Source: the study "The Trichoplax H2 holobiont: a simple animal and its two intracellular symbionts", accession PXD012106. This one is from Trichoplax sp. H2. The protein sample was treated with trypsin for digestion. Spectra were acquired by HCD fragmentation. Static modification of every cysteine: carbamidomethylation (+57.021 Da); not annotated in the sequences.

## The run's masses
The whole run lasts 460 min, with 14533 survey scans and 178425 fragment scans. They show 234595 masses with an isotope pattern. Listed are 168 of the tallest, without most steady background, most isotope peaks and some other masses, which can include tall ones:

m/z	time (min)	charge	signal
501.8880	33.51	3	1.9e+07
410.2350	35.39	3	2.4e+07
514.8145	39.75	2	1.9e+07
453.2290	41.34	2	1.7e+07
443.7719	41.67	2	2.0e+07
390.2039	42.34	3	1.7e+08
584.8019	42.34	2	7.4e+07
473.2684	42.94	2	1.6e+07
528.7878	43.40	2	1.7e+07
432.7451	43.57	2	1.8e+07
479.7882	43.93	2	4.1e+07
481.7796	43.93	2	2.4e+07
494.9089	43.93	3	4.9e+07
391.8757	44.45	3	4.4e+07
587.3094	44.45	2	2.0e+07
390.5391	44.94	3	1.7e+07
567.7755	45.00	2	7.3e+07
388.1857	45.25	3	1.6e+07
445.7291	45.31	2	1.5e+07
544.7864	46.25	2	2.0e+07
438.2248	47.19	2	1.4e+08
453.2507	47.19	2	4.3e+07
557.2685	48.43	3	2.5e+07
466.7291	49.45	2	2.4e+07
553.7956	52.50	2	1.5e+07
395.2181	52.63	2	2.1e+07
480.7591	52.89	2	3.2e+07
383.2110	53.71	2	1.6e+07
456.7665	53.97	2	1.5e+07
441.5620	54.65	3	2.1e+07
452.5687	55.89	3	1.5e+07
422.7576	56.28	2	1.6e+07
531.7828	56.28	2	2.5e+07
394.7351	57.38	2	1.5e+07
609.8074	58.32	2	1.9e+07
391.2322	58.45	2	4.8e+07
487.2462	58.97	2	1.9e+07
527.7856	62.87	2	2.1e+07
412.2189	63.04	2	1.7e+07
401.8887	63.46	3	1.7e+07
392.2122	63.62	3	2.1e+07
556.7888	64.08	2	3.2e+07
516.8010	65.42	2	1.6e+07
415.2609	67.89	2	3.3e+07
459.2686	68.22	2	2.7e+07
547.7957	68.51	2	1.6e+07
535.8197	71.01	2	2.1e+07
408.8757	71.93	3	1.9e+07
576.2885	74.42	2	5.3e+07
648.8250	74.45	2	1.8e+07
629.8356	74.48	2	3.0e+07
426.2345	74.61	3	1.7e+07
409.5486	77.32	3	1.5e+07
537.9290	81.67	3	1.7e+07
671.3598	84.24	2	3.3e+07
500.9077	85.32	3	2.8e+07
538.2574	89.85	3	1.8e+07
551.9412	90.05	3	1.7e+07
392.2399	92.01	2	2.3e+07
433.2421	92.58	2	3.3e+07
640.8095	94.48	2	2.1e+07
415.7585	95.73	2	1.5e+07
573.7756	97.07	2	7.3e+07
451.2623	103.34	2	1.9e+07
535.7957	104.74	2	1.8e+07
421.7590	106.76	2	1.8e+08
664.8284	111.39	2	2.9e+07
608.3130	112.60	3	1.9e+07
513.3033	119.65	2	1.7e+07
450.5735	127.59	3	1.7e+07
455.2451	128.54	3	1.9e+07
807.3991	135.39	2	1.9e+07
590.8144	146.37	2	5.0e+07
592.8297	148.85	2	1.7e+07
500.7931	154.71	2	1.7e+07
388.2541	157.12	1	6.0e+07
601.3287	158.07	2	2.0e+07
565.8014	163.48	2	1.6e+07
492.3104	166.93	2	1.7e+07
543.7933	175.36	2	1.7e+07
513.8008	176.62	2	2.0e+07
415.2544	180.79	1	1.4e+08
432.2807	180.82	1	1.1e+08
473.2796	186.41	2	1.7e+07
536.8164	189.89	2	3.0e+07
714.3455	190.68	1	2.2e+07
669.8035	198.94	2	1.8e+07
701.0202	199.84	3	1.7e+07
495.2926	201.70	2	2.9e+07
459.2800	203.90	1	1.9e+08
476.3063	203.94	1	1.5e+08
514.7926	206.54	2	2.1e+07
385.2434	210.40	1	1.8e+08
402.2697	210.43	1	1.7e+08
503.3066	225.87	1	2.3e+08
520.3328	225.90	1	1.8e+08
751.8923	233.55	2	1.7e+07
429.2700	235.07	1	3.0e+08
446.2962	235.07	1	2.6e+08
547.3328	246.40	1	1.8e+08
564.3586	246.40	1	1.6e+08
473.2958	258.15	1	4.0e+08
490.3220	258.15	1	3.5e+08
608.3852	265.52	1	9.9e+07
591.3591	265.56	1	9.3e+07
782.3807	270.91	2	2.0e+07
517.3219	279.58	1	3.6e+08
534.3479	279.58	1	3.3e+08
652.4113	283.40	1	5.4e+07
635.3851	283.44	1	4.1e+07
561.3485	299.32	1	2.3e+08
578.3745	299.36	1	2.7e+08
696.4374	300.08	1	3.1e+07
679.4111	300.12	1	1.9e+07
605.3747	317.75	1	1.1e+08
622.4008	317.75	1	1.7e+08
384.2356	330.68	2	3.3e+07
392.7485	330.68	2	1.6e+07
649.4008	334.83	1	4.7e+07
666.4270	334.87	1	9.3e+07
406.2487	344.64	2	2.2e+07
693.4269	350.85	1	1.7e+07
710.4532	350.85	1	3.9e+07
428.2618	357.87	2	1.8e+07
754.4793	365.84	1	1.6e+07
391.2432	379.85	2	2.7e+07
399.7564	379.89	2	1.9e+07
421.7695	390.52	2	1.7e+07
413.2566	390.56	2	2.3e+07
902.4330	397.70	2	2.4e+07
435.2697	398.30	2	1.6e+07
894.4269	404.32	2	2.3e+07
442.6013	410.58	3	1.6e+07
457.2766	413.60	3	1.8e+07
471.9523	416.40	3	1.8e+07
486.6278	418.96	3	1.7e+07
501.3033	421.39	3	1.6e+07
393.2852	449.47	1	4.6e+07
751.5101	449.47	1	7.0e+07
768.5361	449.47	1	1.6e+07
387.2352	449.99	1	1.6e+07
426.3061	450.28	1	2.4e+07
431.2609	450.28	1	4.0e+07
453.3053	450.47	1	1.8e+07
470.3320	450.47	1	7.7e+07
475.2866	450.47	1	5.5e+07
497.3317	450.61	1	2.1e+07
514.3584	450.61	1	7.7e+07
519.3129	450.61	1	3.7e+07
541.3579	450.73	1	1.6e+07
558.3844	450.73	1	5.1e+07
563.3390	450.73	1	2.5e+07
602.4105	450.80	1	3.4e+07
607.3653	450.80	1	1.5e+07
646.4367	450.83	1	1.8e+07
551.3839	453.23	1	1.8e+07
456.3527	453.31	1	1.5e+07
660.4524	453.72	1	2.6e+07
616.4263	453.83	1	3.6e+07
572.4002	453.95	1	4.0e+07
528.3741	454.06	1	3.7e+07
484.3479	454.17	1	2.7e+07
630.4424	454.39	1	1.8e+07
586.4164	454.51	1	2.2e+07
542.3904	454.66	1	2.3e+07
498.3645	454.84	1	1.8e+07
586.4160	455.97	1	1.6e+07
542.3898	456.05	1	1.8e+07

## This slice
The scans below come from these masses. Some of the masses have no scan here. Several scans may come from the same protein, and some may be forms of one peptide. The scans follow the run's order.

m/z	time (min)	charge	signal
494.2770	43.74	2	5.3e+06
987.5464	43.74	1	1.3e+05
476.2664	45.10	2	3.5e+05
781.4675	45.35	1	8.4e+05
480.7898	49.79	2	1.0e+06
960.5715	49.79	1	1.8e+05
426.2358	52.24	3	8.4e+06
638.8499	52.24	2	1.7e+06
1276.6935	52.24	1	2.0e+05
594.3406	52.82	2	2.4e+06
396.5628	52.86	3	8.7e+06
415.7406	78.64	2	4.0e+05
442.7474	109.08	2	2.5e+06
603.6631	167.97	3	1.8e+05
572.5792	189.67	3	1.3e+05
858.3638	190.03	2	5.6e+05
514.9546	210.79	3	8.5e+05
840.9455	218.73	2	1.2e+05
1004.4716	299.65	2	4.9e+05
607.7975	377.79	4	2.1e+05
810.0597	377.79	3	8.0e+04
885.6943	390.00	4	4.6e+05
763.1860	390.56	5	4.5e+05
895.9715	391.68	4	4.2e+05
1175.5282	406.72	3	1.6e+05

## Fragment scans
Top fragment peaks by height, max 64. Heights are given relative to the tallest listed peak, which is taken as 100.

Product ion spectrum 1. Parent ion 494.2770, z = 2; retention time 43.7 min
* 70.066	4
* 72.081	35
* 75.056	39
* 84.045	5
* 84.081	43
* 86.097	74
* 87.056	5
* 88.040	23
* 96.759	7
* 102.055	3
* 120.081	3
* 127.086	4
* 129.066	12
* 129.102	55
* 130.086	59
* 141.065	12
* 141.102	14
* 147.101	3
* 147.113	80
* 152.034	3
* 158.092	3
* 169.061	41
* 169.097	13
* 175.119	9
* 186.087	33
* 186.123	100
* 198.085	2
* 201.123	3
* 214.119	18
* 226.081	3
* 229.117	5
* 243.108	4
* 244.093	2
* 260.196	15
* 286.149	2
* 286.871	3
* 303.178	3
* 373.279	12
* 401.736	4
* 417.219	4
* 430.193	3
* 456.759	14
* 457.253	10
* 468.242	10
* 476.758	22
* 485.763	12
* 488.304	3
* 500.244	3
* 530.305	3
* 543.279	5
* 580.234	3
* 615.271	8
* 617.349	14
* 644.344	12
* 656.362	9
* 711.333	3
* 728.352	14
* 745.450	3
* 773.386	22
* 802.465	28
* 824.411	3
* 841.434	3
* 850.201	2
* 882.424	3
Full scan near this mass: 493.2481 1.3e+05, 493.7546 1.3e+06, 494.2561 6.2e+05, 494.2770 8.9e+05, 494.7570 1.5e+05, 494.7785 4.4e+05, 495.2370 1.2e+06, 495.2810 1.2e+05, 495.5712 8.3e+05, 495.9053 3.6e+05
Explained peaks: 186.12 [internal GK], 147.11 [y1], 86.10 [Imm-L/I], 130.09 [y1-NH3], 129.10 [y1-H2O], 84.08 [Imm-K-NH3], 169.06 [b2-NH3], 186.09 [b2], 802.47 [y7], 88.04 [Imm-D], 260.20 [y2], 617.35 [y5], 728.35 [b7], 456.76 [y8-H2O²⁺], 485.76 [parent-NH3²⁺], 373.28 [y3], 457.25 [y8-NH3²⁺], 615.27 [b6], 229.12 [internal DL], 84.05 [Imm-E-H2O], 401.74 [y7²⁺], 243.11 [b3], 102.06 [Imm-E], 500.24 [b5], 201.12 [internal DL-CO], 488.30 [y4], 824.41 [b8-NH3], 745.45 [y6], 226.08 [b3-NH3], 841.43 [b8], 158.09 [a2], 430.19 [internal GKED], 711.33 [b7-NH3]
Proposed peptide: GQGKEDLIK (prob. 99%)
Looks chimeric with: NVENINQR (2+), giving 175.12 [y1], 214.12 [b2], 303.18 [y2], 417.22 [y3], 530.31 [y4], 644.34 [y5], 773.39 [y6]

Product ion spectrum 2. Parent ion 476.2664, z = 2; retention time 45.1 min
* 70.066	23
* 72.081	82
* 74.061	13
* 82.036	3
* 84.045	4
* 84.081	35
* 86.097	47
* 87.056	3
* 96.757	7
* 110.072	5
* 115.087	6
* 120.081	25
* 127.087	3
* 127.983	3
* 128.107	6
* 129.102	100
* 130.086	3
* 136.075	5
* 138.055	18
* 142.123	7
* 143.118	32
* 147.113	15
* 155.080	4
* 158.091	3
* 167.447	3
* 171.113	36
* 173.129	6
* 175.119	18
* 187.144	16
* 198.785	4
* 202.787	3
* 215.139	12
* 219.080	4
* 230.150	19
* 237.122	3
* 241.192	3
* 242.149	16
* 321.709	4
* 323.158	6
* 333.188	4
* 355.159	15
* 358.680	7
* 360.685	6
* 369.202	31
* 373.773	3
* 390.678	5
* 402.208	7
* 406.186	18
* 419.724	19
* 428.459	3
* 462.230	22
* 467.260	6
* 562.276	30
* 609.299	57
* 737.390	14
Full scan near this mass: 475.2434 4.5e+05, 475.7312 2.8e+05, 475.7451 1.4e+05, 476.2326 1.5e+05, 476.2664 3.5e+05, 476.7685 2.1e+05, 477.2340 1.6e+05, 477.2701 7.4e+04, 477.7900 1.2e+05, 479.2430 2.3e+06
Explained peaks: 609.30 [y5], 86.10 [Imm-L/I], 84.08 [Imm-K-NH3], 369.20 [y6²⁺], 120.08 [Imm-F], 462.23 [y4], 419.72 [y7²⁺], 175.12 [y1], 187.14 [a2], 737.39 [y6], 74.06 [Imm-T], 215.14 [b2], 467.26 [parent-H2O²⁺], 360.69 [y6-NH3²⁺], 84.05 [Imm-E-H2O], 333.19 [y3], 158.09 [y1-NH3]
Proposed peptide: LTKFEASR (prob. 99%)

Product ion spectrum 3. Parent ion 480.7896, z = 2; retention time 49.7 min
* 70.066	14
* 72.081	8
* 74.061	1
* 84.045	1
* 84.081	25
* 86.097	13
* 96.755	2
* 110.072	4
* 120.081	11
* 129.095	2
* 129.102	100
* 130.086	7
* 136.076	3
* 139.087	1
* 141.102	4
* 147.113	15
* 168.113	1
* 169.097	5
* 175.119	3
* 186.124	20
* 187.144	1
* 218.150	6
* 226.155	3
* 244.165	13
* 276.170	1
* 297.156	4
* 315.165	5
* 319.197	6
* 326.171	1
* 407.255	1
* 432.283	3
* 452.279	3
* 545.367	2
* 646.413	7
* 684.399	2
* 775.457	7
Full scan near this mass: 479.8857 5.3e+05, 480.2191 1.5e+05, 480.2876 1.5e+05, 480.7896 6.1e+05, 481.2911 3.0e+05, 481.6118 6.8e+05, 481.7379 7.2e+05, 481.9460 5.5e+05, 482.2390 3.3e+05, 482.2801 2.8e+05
Explained peaks: 129.10 [y1-H2O], 84.08 [Imm-K-NH3], 186.12 [b2], 147.11 [y1], 86.10 [Imm-L/I], 775.46 [y7], 130.09 [y1-NH3], 646.41 [y6], 319.20 [y3], 218.15 [y2], 169.10 [b2-NH3], 315.17 [b3], 297.16 [b3-H2O], 432.28 [y4], 452.28 [y8²⁺], 545.37 [y5], 74.06 [Imm-T], 168.11 [b2-H2O], 84.05 [Imm-E-H2O]
Proposed peptide: GKETLLTAK (prob. 99%)

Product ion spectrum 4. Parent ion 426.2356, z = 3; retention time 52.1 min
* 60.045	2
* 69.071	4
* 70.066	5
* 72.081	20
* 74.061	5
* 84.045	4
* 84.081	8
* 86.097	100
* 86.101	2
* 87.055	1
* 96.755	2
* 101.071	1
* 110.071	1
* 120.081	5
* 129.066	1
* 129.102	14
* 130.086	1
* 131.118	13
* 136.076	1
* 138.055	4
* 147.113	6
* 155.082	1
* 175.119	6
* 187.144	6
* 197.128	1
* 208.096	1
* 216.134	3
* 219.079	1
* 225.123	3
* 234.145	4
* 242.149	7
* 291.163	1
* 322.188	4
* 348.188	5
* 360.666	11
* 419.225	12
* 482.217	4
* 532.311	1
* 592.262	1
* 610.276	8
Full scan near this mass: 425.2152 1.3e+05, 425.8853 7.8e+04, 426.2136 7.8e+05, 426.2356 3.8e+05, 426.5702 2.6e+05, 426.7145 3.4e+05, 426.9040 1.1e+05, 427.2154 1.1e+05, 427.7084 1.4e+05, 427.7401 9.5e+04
Explained peaks: 86.10 [Imm-L/I], 72.08 [Imm-V], 129.10 [y1-H2O], 419.23 [y5], 84.08 [Imm-K-NH3], 242.15 [internal IAG], 147.11 [y1], 348.19 [y4], 70.07 [Imm-P], 74.06 [y1²⁺], 234.15 [y2], 216.13 [y2-H2O], 60.05 [Imm-S], 101.07 [internal AG-CO], 532.31 [y6], 219.08 [b2], 130.09 [y1-NH3], 291.16 [y3], 129.07 [internal AG], 155.08 [b2-CH4SO]
Proposed peptide: AM[+15.9949]KPTVTIAGGSK (prob. 99%)

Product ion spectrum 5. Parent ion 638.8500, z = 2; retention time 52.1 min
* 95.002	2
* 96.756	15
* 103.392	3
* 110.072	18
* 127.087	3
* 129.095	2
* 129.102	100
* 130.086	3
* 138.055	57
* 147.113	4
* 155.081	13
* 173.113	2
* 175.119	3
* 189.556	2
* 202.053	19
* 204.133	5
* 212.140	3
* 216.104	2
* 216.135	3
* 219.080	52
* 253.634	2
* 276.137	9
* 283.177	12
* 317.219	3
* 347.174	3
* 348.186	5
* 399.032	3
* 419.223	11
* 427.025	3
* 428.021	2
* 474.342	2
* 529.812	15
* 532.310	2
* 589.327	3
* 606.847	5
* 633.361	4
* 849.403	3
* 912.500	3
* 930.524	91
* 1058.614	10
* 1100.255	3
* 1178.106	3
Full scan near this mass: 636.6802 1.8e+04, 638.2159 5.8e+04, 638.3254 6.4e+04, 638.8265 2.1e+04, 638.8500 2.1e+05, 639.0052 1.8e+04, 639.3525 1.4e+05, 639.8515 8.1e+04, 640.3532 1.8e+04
Same neutral mass as scan 4, in a different charge state and at about the same time. Recurring here: scan 4's b2, y1, y4, y5 and y6.
Explained peaks: 129.10 [y1-H2O], 930.52 [y10], 219.08 [b2], 529.81 [y11²⁺], 155.08 [b2-CH4SO], 283.18 [b3-CH4SO], 419.22 [y5], 1058.61 [y11], 276.14 [internal M[+15.9949]K], 606.85 [parent-CH4SO²⁺], 348.19 [y4], 147.11 [y1], 633.36 [y7], 347.17 [b3], 216.14 [y2-H2O], 912.50 [b9-NH3], 130.09 [y1-NH3], 532.31 [y6]
Proposed peptide: AM[+15.9949]KPTVTIAGGSK (prob. 99%)

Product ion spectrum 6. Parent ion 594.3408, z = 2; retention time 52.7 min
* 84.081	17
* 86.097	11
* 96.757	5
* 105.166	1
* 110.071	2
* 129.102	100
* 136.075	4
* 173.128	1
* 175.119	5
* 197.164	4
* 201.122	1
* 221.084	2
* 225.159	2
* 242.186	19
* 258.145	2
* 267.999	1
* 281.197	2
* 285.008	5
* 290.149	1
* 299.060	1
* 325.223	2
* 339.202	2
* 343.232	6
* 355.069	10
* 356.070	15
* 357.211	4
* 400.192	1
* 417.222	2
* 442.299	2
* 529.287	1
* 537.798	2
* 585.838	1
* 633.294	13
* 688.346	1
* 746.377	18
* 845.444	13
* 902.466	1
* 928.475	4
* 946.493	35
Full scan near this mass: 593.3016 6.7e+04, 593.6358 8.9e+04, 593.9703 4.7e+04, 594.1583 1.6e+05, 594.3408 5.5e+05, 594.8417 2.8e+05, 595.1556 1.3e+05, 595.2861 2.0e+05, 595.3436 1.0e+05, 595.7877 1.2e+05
Explained peaks: 946.49 [y8], 242.19 [b2], 746.38 [y6], 84.08 [Imm-K-NH3], 633.29 [y5], 845.44 [y7], 86.10 [Imm-L/I], 343.23 [b3], 175.12 [y1], 928.48 [y8-H2O], 537.80 [y9²⁺], 325.22 [b3-H2O], 225.16 [b2-NH3], 417.22 [y3], 442.30 [b4], 173.13 [internal TV-CO], 529.29 [y9-NH3²⁺], 400.19 [y3-NH3], 201.12 [internal TV]
Proposed peptide: IKTVISENQR (prob. 99%)

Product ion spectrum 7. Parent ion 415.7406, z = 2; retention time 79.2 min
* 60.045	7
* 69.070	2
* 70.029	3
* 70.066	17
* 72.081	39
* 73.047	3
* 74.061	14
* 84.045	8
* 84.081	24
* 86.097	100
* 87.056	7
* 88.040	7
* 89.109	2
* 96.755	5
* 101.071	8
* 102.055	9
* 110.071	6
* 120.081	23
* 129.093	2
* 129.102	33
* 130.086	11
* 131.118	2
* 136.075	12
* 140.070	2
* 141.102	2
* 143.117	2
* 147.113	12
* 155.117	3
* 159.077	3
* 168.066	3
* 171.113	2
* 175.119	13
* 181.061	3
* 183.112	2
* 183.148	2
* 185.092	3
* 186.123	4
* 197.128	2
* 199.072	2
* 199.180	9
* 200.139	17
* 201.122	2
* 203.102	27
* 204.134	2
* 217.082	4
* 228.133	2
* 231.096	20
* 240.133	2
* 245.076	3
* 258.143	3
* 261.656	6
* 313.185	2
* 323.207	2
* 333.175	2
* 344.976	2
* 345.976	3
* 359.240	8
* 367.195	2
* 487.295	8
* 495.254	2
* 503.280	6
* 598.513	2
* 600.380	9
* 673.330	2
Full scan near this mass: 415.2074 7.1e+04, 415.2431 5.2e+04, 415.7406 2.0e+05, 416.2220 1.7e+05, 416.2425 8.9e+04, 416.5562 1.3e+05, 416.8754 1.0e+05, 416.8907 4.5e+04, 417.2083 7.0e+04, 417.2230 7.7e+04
Explained peaks: 86.10 [Imm-L/I], 203.10 [a2], 231.10 [b2], 74.06 [a1], 175.12 [y1], 102.06 [Imm-E], 600.38 [y5], 101.07 [Imm-Q], 487.30 [y4], 84.05 [Imm-E-H2O], 359.24 [y3], 313.19 [internal LQA]
Proposed peptide: TELQALR (prob. 90%)

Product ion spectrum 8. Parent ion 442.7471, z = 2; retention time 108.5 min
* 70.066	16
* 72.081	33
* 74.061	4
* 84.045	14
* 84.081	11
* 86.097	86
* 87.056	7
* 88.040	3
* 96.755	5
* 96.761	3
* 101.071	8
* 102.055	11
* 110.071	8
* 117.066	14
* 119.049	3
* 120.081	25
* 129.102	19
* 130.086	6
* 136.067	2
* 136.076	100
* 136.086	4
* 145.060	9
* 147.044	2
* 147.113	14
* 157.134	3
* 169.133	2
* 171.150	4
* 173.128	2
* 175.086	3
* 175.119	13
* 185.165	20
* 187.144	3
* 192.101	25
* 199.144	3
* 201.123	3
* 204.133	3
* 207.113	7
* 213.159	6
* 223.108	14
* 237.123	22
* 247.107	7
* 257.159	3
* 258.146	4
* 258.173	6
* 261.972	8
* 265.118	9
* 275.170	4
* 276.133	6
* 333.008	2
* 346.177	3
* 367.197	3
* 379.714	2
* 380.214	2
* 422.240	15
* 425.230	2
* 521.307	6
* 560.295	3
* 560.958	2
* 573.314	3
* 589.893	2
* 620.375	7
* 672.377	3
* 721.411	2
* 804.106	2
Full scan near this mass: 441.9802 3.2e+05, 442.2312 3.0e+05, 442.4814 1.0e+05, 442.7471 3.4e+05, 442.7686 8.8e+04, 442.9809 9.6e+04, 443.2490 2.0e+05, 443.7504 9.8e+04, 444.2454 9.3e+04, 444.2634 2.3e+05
Explained peaks: 136.08 [Imm-Y], 72.08 [Imm-V], 120.08 [Imm-F], 237.12 [a2], 129.10 [y1-H2O], 422.24 [y3], 147.11 [y1], 84.05 [Imm-Q-NH3], 84.08 [Imm-K-NH3], 265.12 [b2], 101.07 [Imm-Q], 620.38 [y5], 247.11 [b2-H2O], 130.09 [y1-NH3], 521.31 [y4], 276.13 [internal FQ], 74.06 [Imm-T], 171.15 [internal VV-CO], 275.17 [y2], 258.15 [y2-NH3], 346.18 [b3-H2O], 199.14 [internal VV], 201.12 [internal TV], 257.16 [y2-H2O], 721.41 [y6], 173.13 [internal TV-CO]
Proposed peptide: YTVVFQK (prob. 99%)

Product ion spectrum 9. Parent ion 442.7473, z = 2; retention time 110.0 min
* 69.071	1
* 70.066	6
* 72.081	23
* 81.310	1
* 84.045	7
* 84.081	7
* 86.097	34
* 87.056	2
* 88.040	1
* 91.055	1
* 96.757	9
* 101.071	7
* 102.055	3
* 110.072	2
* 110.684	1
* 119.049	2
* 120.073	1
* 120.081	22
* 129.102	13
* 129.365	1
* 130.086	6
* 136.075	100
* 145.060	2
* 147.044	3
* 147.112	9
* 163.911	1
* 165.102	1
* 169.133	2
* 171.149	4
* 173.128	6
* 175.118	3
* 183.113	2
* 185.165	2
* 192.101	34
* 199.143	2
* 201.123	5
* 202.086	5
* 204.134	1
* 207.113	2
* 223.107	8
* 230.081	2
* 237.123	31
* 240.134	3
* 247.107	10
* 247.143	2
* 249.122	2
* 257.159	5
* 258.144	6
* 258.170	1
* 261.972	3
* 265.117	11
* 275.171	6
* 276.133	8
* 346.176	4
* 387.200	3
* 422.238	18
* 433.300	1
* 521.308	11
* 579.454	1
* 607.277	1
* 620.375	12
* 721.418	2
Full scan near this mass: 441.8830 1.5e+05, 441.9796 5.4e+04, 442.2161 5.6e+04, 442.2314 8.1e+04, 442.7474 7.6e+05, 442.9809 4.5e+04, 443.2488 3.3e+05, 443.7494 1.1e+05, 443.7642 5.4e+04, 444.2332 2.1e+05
Same precursor as scan 8, but 2 min later. The peaks in common include scan 8's b2, y1, y2, y3, y4, y5 and y6.
Explained peaks: 136.08 [Imm-Y], 237.12 [a2], 72.08 [Imm-V], 120.08 [Imm-F], 422.24 [y3], 129.10 [y1-H2O], 620.38 [y5], 521.31 [y4], 265.12 [b2], 247.11 [b2-H2O], 147.11 [y1], 276.13 [internal FQ], 101.07 [Imm-Q], 84.05 [Imm-Q-NH3], 84.08 [Imm-K-NH3], 258.14 [y2-NH3], 173.13 [internal TV-CO], 275.17 [y2], 130.09 [y1-NH3], 201.12 [internal TV], 257.16 [y2-H2O], 171.15 [internal VV-CO], 346.18 [b3-H2O], 199.14 [internal VV], 247.14 [internal VF], 721.42 [y6], 183.11 [internal TV-H2O]
Proposed peptide: YTVVFQK (prob. 99%)

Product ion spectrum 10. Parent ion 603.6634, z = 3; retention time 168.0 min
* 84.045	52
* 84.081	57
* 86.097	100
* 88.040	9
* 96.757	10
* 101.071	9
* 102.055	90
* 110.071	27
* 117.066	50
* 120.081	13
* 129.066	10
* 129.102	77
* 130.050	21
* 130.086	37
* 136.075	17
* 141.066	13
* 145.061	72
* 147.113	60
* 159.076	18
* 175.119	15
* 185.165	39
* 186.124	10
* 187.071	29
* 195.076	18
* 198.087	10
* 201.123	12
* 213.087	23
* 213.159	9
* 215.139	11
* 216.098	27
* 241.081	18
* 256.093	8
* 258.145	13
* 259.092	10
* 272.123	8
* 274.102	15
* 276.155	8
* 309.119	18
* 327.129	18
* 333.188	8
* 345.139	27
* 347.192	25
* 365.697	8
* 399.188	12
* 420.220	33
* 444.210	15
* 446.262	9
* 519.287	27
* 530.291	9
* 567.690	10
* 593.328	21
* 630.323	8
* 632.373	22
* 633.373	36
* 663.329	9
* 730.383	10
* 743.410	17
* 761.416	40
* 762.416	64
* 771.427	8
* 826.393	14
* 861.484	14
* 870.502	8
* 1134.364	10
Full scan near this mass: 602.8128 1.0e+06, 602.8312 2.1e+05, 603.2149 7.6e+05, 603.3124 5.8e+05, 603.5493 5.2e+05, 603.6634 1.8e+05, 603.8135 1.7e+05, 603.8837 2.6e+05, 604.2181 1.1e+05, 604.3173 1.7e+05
Explained peaks: -
Proposed peptide: not identified

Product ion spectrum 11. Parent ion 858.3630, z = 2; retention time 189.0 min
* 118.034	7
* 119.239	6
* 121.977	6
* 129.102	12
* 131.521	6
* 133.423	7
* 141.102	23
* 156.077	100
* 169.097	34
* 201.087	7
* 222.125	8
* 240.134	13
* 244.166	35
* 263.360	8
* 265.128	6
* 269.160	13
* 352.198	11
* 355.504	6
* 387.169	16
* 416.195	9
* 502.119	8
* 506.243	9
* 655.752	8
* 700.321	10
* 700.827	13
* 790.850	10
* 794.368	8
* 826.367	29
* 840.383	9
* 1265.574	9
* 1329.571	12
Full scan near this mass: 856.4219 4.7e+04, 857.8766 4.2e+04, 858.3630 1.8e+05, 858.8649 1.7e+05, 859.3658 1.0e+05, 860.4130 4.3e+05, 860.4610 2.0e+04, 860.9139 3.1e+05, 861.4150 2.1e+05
Explained peaks: 156.08 [y1], 169.10 [b2], 826.37 [parent-CH4SO²⁺], 141.10 [a2], 387.17 [b4], 269.16 [y2], 240.13 [b3], 352.20 [y3-CH4SO], 416.20 [y3], 222.13 [b3-H2O]
Proposed peptide: APAM[+15.9949]FYQCSDIM[+15.9949]IH (prob. 90%)

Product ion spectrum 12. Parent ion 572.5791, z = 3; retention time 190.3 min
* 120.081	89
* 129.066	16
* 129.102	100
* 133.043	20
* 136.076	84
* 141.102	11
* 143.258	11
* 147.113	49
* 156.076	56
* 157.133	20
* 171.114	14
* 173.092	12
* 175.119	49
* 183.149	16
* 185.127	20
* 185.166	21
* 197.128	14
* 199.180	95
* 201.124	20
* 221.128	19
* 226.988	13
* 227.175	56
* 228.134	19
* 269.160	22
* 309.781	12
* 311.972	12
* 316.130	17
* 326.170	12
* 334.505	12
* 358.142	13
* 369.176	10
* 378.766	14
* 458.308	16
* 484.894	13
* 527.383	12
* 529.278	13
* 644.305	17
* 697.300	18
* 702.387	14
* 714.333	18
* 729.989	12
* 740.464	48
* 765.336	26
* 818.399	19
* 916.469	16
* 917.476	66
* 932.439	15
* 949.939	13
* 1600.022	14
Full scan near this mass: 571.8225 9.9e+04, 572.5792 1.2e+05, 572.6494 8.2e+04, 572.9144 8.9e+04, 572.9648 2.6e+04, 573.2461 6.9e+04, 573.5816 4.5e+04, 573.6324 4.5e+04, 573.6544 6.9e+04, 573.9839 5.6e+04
Explained peaks: 120.08 [Imm-F], 136.08 [Imm-Y], 156.08 [y1], 269.16 [y2], 133.04 [Imm-C(cam)], 697.30 [b6], 644.31 [y5], 316.13 [internal PAM[+15.9949]], 529.28 [y4], 141.10 [a2]
Proposed peptide: APAM[+15.9949]FYQCSDIM[+15.9949]IH (prob. 90%)

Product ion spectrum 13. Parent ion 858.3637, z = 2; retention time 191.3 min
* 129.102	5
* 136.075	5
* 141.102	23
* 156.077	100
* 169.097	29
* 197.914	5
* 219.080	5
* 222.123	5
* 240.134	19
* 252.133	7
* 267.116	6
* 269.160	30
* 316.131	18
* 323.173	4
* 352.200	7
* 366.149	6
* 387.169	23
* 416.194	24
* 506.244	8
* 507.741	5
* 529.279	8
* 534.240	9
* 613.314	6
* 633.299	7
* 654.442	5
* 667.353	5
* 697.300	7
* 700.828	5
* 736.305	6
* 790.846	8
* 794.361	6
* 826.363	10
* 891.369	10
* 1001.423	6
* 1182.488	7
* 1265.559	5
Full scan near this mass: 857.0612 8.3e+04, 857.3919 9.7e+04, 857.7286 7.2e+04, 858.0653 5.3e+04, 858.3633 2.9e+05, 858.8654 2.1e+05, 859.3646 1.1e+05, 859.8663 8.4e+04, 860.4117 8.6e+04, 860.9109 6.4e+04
The same precursor as scan 11, but 2 min later. Shared peaks include scan 11's b2, b3, b4, y1, y2 and y3.
Explained peaks: 156.08 [y1], 269.16 [y2], 169.10 [b2], 416.19 [y3], 387.17 [b4], 141.10 [a2], 240.13 [b3], 316.13 [internal PAM[+15.9949]], 826.36 [parent-CH4SO²⁺], 891.37 [y7], 534.24 [b5], 506.24 [a5], 529.28 [y4], 1182.49 [y9], 697.30 [b6], 633.30 [b6-CH4SO], 352.20 [y3-CH4SO], 366.15 [internal AM[+15.9949]F], 1001.42 [y8-H2O], 219.08 [internal AM[+15.9949]], 136.08 [Imm-Y], 1265.56 [y10-CH4SO], 222.12 [b3-H2O], 323.17 [b4-CH4SO]
Proposed peptide: APAM[+15.9949]FYQCSDIM[+15.9949]IH (prob. 99%)

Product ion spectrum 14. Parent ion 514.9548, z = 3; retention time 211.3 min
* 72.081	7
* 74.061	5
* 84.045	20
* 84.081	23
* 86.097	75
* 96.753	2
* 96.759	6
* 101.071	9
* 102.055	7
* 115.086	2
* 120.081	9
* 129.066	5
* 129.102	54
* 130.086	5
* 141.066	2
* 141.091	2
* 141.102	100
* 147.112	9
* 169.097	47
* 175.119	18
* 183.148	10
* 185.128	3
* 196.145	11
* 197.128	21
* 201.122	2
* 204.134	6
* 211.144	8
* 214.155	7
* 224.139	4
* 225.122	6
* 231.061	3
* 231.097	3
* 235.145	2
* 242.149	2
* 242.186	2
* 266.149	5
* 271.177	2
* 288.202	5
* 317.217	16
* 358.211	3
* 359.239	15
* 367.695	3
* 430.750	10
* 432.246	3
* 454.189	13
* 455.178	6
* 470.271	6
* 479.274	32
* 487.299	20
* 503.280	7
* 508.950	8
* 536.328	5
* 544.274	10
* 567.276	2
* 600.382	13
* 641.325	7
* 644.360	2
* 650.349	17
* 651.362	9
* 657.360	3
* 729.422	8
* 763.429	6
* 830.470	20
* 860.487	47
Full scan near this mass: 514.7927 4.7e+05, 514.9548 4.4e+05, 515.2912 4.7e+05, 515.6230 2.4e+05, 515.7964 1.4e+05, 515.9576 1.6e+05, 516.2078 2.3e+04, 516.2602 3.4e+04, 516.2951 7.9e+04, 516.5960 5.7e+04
Compared with scan 7, this peptide measures about 712.38 Da heavier. Recurring here: that scan's y1, y3, y4 and y5.
Explained peaks: 86.10 [Imm-L/I], 84.08 [Imm-K-NH3], 830.47 [y7], 487.30 [y4], 84.05 [Imm-E-H2O], 175.12 [y1], 359.24 [y3], 454.19 [b4-H2O], 600.38 [y5], 101.07 [a1], 729.42 [y6], 508.95 [parent-H2O³⁺], 214.16 [a2], 102.06 [Imm-E], 455.18 [b4-NH3], 225.12 [b2-NH3], 470.27 [y4-NH3], 536.33 [y9²⁺], 288.20 [y2], 74.06 [Imm-T], 224.14 [b2-H2O], 242.15 [b2], 567.28 [b5-H2O], 271.18 [y2-NH3]
Proposed peptide: QLDDLKTELQALR (prob. 99%)
Looks chimeric with: APPLFADLGK (2+), giving 147.11 [y1], 169.10 [b2], 204.13 [y2], 266.15 [b3], 317.22 [y3], 432.25 [y4], 503.28 [y5], 650.35 [y6], 763.43 [y7], 860.49 [y8]

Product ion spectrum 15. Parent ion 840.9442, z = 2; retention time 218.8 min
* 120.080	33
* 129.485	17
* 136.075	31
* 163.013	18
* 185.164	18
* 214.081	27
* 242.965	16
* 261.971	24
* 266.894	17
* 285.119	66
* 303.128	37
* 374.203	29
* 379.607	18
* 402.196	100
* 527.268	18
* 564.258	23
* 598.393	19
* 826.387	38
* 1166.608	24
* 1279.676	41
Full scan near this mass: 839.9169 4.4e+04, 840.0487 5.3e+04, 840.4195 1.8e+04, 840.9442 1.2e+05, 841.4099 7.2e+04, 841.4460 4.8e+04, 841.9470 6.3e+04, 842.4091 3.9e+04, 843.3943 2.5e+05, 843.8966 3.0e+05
Explained peaks: 402.20 [b5], 285.12 [b4-H2O], 1279.68 [y11], 826.39 [y7], 303.13 [b4], 136.08 [Imm-Y], 374.20 [a5], 214.08 [b3-H2O], 1166.61 [y10], 564.26 [y5]
Proposed peptide: SGSAVIQVIYVTDNSK (prob. 90%)

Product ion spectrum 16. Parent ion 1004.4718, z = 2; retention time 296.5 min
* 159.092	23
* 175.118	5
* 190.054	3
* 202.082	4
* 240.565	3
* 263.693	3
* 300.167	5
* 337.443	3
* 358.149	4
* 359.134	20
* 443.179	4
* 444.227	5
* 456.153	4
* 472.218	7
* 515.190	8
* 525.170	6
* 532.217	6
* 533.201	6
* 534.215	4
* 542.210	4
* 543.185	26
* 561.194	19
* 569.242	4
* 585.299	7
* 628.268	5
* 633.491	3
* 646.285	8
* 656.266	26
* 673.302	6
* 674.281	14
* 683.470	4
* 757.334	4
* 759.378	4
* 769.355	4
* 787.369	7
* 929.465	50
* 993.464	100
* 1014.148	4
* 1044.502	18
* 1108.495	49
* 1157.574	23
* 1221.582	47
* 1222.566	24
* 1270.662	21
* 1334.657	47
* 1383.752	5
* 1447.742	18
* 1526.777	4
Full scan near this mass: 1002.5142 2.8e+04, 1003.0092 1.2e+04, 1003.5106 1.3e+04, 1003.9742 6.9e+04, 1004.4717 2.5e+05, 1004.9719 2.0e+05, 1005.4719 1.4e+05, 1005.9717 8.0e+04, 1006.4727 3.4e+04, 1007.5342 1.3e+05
Explained peaks: -
Proposed peptide: unassigned

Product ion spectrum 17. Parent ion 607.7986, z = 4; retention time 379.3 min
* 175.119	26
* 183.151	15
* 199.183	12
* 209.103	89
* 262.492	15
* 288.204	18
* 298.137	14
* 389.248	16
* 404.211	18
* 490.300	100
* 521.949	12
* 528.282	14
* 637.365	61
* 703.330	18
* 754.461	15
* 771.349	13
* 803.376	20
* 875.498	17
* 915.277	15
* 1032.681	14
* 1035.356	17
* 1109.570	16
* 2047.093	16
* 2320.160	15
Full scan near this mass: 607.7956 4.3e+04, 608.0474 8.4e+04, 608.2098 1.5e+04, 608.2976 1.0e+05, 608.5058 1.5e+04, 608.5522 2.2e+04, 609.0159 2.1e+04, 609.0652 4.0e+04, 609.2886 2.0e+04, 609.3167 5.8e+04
Explained peaks: 490.30 [y4], 209.10 [b2], 637.37 [y5], 175.12 [y1], 803.38 [b15²⁺], 703.33 [b13²⁺], 288.20 [y2], 389.25 [y3]
Proposed peptide: AHFDDTVGIHPTNAEWFTTLR (prob. 90%)

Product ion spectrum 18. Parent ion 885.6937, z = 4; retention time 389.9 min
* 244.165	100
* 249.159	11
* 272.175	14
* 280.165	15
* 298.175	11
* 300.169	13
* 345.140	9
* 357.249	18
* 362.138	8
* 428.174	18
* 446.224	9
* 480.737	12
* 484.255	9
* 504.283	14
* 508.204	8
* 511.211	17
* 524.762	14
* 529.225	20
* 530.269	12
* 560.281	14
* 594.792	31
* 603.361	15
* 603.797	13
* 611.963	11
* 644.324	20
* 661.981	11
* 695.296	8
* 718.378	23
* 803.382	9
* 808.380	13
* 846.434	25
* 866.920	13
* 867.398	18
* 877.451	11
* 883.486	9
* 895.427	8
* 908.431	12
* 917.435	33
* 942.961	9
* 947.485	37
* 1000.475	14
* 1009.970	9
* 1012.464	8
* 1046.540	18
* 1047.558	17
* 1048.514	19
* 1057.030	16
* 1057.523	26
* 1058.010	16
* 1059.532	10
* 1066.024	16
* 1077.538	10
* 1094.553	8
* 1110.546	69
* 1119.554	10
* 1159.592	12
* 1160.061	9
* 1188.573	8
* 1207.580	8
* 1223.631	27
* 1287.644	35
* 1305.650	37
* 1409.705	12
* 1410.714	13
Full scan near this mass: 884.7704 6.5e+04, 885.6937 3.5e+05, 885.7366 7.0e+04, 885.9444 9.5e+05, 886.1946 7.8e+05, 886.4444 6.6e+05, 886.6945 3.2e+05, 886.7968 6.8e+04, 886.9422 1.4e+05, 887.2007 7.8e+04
Explained peaks: 244.17 [y2], 1110.55 [y9], 947.49 [y8], 1305.65 [b12], 1287.64 [b12-H2O], 917.44 [b17²⁺], 594.79 [b11-H2O²⁺], 1223.63 [y10], 846.43 [y7], 718.38 [y6], 529.23 [internal PDTNT], 1048.51 [b9], 428.17 [internal PDTN], 357.25 [y3], 1066.02 [b20²⁺], 1000.48 [b19-H2O²⁺], 504.28 [y4], 524.76 [b9²⁺], 560.28 [b10²⁺], 272.18 [internal LW-CO], 1410.71 [y11 M+1], 603.80 [b11²⁺], 866.92 [b16²⁺], 300.17 [internal LW], 1409.71 [y11], 908.43 [b17-H2O²⁺], 298.18 [a3], 611.96 [b17³⁺], 1119.55 [b10], 345.14 [internal TQD], 883.49 [y8-CH4SO], 484.26 [internal PSLW], 508.20 [internal YTQD], 1188.57 [b11-H2O], 362.14 [internal DVM[+15.9949]]
Proposed peptide: VEPHSFTHLASVPDTNTPSLWIYTQDVM[+15.9949]IPK (prob. 99%)

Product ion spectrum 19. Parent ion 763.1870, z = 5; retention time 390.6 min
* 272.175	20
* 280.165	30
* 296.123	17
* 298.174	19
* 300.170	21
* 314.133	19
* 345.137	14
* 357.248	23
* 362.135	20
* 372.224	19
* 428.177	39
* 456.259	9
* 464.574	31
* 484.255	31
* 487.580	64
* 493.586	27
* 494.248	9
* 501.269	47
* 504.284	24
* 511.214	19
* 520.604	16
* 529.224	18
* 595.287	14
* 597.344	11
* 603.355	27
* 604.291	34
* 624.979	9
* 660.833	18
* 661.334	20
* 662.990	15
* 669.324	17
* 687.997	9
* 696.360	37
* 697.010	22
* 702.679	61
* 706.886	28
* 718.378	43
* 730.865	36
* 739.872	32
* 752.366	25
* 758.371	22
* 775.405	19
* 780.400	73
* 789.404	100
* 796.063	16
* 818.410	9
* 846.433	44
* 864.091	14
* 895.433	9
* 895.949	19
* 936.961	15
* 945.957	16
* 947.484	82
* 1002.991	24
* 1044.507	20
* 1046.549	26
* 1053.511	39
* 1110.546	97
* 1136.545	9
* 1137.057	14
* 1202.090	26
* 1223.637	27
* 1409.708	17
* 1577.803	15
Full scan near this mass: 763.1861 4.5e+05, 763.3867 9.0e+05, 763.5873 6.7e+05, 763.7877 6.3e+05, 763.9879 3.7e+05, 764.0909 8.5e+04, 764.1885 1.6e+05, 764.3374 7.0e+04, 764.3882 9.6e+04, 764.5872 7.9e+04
Relative to scan 18, the neutral mass is about 272.15 Da heavier. The peaks in common include that scan's y3, y4, y6, y7, y8, y9, y10 and y11. Moved by the same mass, divided by the ion's charge: that scan's b9²⁺ to 660.83 (b12²⁺ here), b10²⁺ to 696.36 (b13²⁺ here), b11²⁺ to 739.87 (b14²⁺ here), b12 to 1577.80 (b15 here), b16²⁺ to 1002.99 (b19²⁺ here).
Explained peaks: 789.40 [b15²⁺], 1110.55 [y9], 947.48 [y8], 780.40 [b15-H2O²⁺], 702.68 [b20³⁺], 501.27 [b5], 846.43 [y7], 718.38 [y6], 1053.51 [b20²⁺], 428.18 [internal PDTN], 696.36 [b13²⁺], 730.87 [b14-H2O²⁺], 604.29 [b11²⁺], 739.87 [b14²⁺], 464.57 [b13³⁺], 484.26 [internal PSLW], 280.17 [internal PSL-H2O], 603.36 [y5], 493.59 [b14³⁺], 1223.64 [y10], 1046.55 [y9-CH4SO], 1202.09 [b23²⁺], 1002.99 [b19²⁺], 504.28 [y4], 357.25 [y3], 300.17 [internal LW], 362.14 [internal DVM[+15.9949]], 661.33 [b12²⁺ M+1], 1044.51 [b20-H2O²⁺], 272.18 [internal LW-CO], 314.13 [internal PDT], 895.95 [y15-NH3²⁺], 372.22 [b4], 298.17 [internal PSL], 660.83 [b12²⁺], 529.22 [internal PDTNT], 296.12 [internal PDT-H2O], 1409.71 [y11], 945.96 [b18²⁺], 936.96 [b18-H2O²⁺], 1577.80 [b15], 345.14 [internal TQD], 595.29 [b11-H2O²⁺], 1137.06 [b22-NH3²⁺], 895.43 [b17²⁺], 1136.55 [b22-H2O²⁺]
Proposed peptide: SGKVEPHSFTHLASVPDTNTPSLWIYTQDVM[+15.9949]IPK (prob. 99%)

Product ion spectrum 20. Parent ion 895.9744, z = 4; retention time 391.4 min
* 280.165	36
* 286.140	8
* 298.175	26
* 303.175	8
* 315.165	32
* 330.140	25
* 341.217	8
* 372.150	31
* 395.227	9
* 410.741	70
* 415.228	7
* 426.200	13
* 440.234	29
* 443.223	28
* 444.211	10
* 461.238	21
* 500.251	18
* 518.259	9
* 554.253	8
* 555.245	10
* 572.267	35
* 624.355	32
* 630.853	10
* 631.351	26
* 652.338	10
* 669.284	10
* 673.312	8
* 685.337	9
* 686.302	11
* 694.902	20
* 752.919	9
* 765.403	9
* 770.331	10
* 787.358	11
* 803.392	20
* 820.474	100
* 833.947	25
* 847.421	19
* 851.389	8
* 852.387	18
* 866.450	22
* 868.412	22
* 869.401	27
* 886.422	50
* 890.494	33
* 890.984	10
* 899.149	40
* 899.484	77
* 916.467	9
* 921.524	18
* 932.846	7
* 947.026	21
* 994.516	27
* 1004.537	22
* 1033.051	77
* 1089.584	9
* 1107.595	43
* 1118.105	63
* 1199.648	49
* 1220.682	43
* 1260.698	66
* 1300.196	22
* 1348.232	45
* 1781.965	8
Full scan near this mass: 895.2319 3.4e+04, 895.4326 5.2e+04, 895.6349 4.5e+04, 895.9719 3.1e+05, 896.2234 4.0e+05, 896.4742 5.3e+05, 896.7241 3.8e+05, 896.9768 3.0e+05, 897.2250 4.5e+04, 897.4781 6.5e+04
Explained peaks: 820.47 [y8], 899.48 [y25³⁺ M+1], 1033.05 [y19²⁺], 410.74 [y8²⁺], 1260.70 [y12], 1118.11 [y21²⁺], 886.42 [b8], 1199.65 [y22²⁺], 1348.23 [y25²⁺], 899.15 [y25³⁺], 280.17 [internal PSI-H2O], 572.27 [b5], 890.49 [y16²⁺], 315.17 [b3], 624.36 [y6], 372.15 [internal NEQ], 440.23 [y4], 443.22 [internal QTNV], 869.40 [b8-NH3], 298.18 [internal PSI], 833.95 [y15²⁺], 1004.54 [y18²⁺], 868.41 [b8-H2O], 947.03 [y17²⁺], 461.24 [internal PSIY], 694.90 [y13²⁺], 921.52 [y9], 426.20 [b4-H2O], 787.36 [b7], 630.85 [y12²⁺], 444.21 [b4], 770.33 [b7-NH3], 518.26 [internal PSIYG], 554.25 [b5-H2O], 303.18 [y3], 286.14 [internal IGD], 673.31 [b6]
Proposed peptide: TVNEQTNVPSIYGIGDILYDKPELTPVAIHAGR (prob. 99%)

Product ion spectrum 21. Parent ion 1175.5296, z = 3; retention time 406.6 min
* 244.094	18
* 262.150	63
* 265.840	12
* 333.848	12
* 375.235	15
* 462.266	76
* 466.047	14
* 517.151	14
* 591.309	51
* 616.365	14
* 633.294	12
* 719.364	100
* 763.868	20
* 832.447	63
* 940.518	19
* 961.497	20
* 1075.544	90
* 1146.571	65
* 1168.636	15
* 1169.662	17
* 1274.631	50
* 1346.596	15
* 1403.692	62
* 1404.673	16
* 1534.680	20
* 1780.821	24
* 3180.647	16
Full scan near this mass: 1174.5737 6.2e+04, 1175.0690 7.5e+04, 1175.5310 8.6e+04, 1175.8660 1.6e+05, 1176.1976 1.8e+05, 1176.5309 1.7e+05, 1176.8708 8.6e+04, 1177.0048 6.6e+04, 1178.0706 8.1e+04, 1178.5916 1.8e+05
Explained peaks: 719.36 [y6], 1075.54 [y9], 462.27 [y4], 1146.57 [y10], 262.15 [y2], 832.45 [y7], 1403.69 [y12], 591.31 [y5], 1274.63 [y11], 961.50 [y8], 763.87 [b13²⁺], 940.52 [b8], 244.09 [internal DQ], 1168.64 [b10], 375.24 [y3]
Proposed peptide: KVNIDQIEDLQDDMSDMMEQANEIQESLSR (prob. 90%)

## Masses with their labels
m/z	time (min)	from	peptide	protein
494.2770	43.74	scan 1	GQGKEDLIK	Large ribosomal subunit protein uL29 (B3RP19)
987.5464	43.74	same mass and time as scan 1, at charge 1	GQGKEDLIK	Large ribosomal subunit protein uL29 (B3RP19)
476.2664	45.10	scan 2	LTKFEASR	Large ribosomal subunit protein uL29 (B3RP19)
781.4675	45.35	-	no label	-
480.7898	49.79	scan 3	GKETLLTAK	thioredoxin-disulfide reductase (NADPH) (B3RJ06)
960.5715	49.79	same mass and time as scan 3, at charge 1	GKETLLTAK	thioredoxin-disulfide reductase (NADPH) (B3RJ06)
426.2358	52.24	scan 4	AM[+15.9949]KPTVTIAGGSK	Copper acquisition factor BIM1-like domain-containing protein (B3S475)
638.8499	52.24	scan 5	AM[+15.9949]KPTVTIAGGSK	Copper acquisition factor BIM1-like domain-containing protein (B3S475)
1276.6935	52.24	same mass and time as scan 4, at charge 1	AM[+15.9949]KPTVTIAGGSK	Copper acquisition factor BIM1-like domain-containing protein (B3S475)
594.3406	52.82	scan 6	IKTVISENQR	Large ribosomal subunit protein uL29 (B3RP19)
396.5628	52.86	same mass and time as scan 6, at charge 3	IKTVISENQR	Large ribosomal subunit protein uL29 (B3RP19)
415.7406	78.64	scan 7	TELQALR	Large ribosomal subunit protein uL29 (B3RP19)
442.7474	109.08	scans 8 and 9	YTVVFQK	Copper acquisition factor BIM1-like domain-containing protein (B3S475)
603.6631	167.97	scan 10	no label	-
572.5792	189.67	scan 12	APAM[+15.9949]FYQCSDIM[+15.9949]IH	Copper acquisition factor BIM1-like domain-containing protein (B3S475)
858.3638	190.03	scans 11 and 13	APAM[+15.9949]FYQCSDIM[+15.9949]IH	Copper acquisition factor BIM1-like domain-containing protein (B3S475)
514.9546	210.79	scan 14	QLDDLKTELQALR	Large ribosomal subunit protein uL29 (B3RP19)
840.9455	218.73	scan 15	SGSAVIQVIYVTDNSK	Copper acquisition factor BIM1-like domain-containing protein (B3S475)
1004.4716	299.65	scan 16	no label	-
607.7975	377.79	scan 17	AHFDDTVGIHPTNAEWFTTLR	thioredoxin-disulfide reductase (NADPH) (B3RJ06)
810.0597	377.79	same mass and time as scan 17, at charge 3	AHFDDTVGIHPTNAEWFTTLR	thioredoxin-disulfide reductase (NADPH) (B3RJ06)
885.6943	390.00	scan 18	VEPHSFTHLASVPDTNTPSLWIYTQDVM[+15.9949]IPK	Copper acquisition factor BIM1-like domain-containing protein (B3S475)
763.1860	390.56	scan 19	SGKVEPHSFTHLASVPDTNTPSLWIYTQDVM[+15.9949]IPK	Copper acquisition factor BIM1-like domain-containing protein (B3S475)
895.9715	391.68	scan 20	TVNEQTNVPSIYGIGDILYDKPELTPVAIHAGR	thioredoxin-disulfide reductase (NADPH) (B3RJ06)
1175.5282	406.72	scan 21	KVNIDQIEDLQDDMSDMMEQANEIQESLSR	Charged multivesicular body protein 5 (B3S8N7)

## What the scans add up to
- Scans 1, 2, 6, 7 and 14: 5 peptides of Large ribosomal subunit protein uL29 (TRIADDRAFT_35487, B3RP19, Trichoplax adhaerens). These scans cover residues 12-33, 58-67 and 96-103 of its 124 residues.
- Scans 3, 17 and 20: 3 peptides of thioredoxin-disulfide reductase (NADPH) (TRIADDRAFT_19325, B3RJ06, Trichoplax adhaerens). These scans cover residues 141-149, 312-344 and 455-475 of its 489 residues.
- Scans 4, 5, 8, 9, 11, 12, 13, 15, 18 and 19: 6 peptides of Copper acquisition factor BIM1-like domain-containing protein (TRIADDRAFT_64148, B3S475, Trichoplax adhaerens). These scans cover residues 55-74, 97-130 and 132-161 of its 161 residues.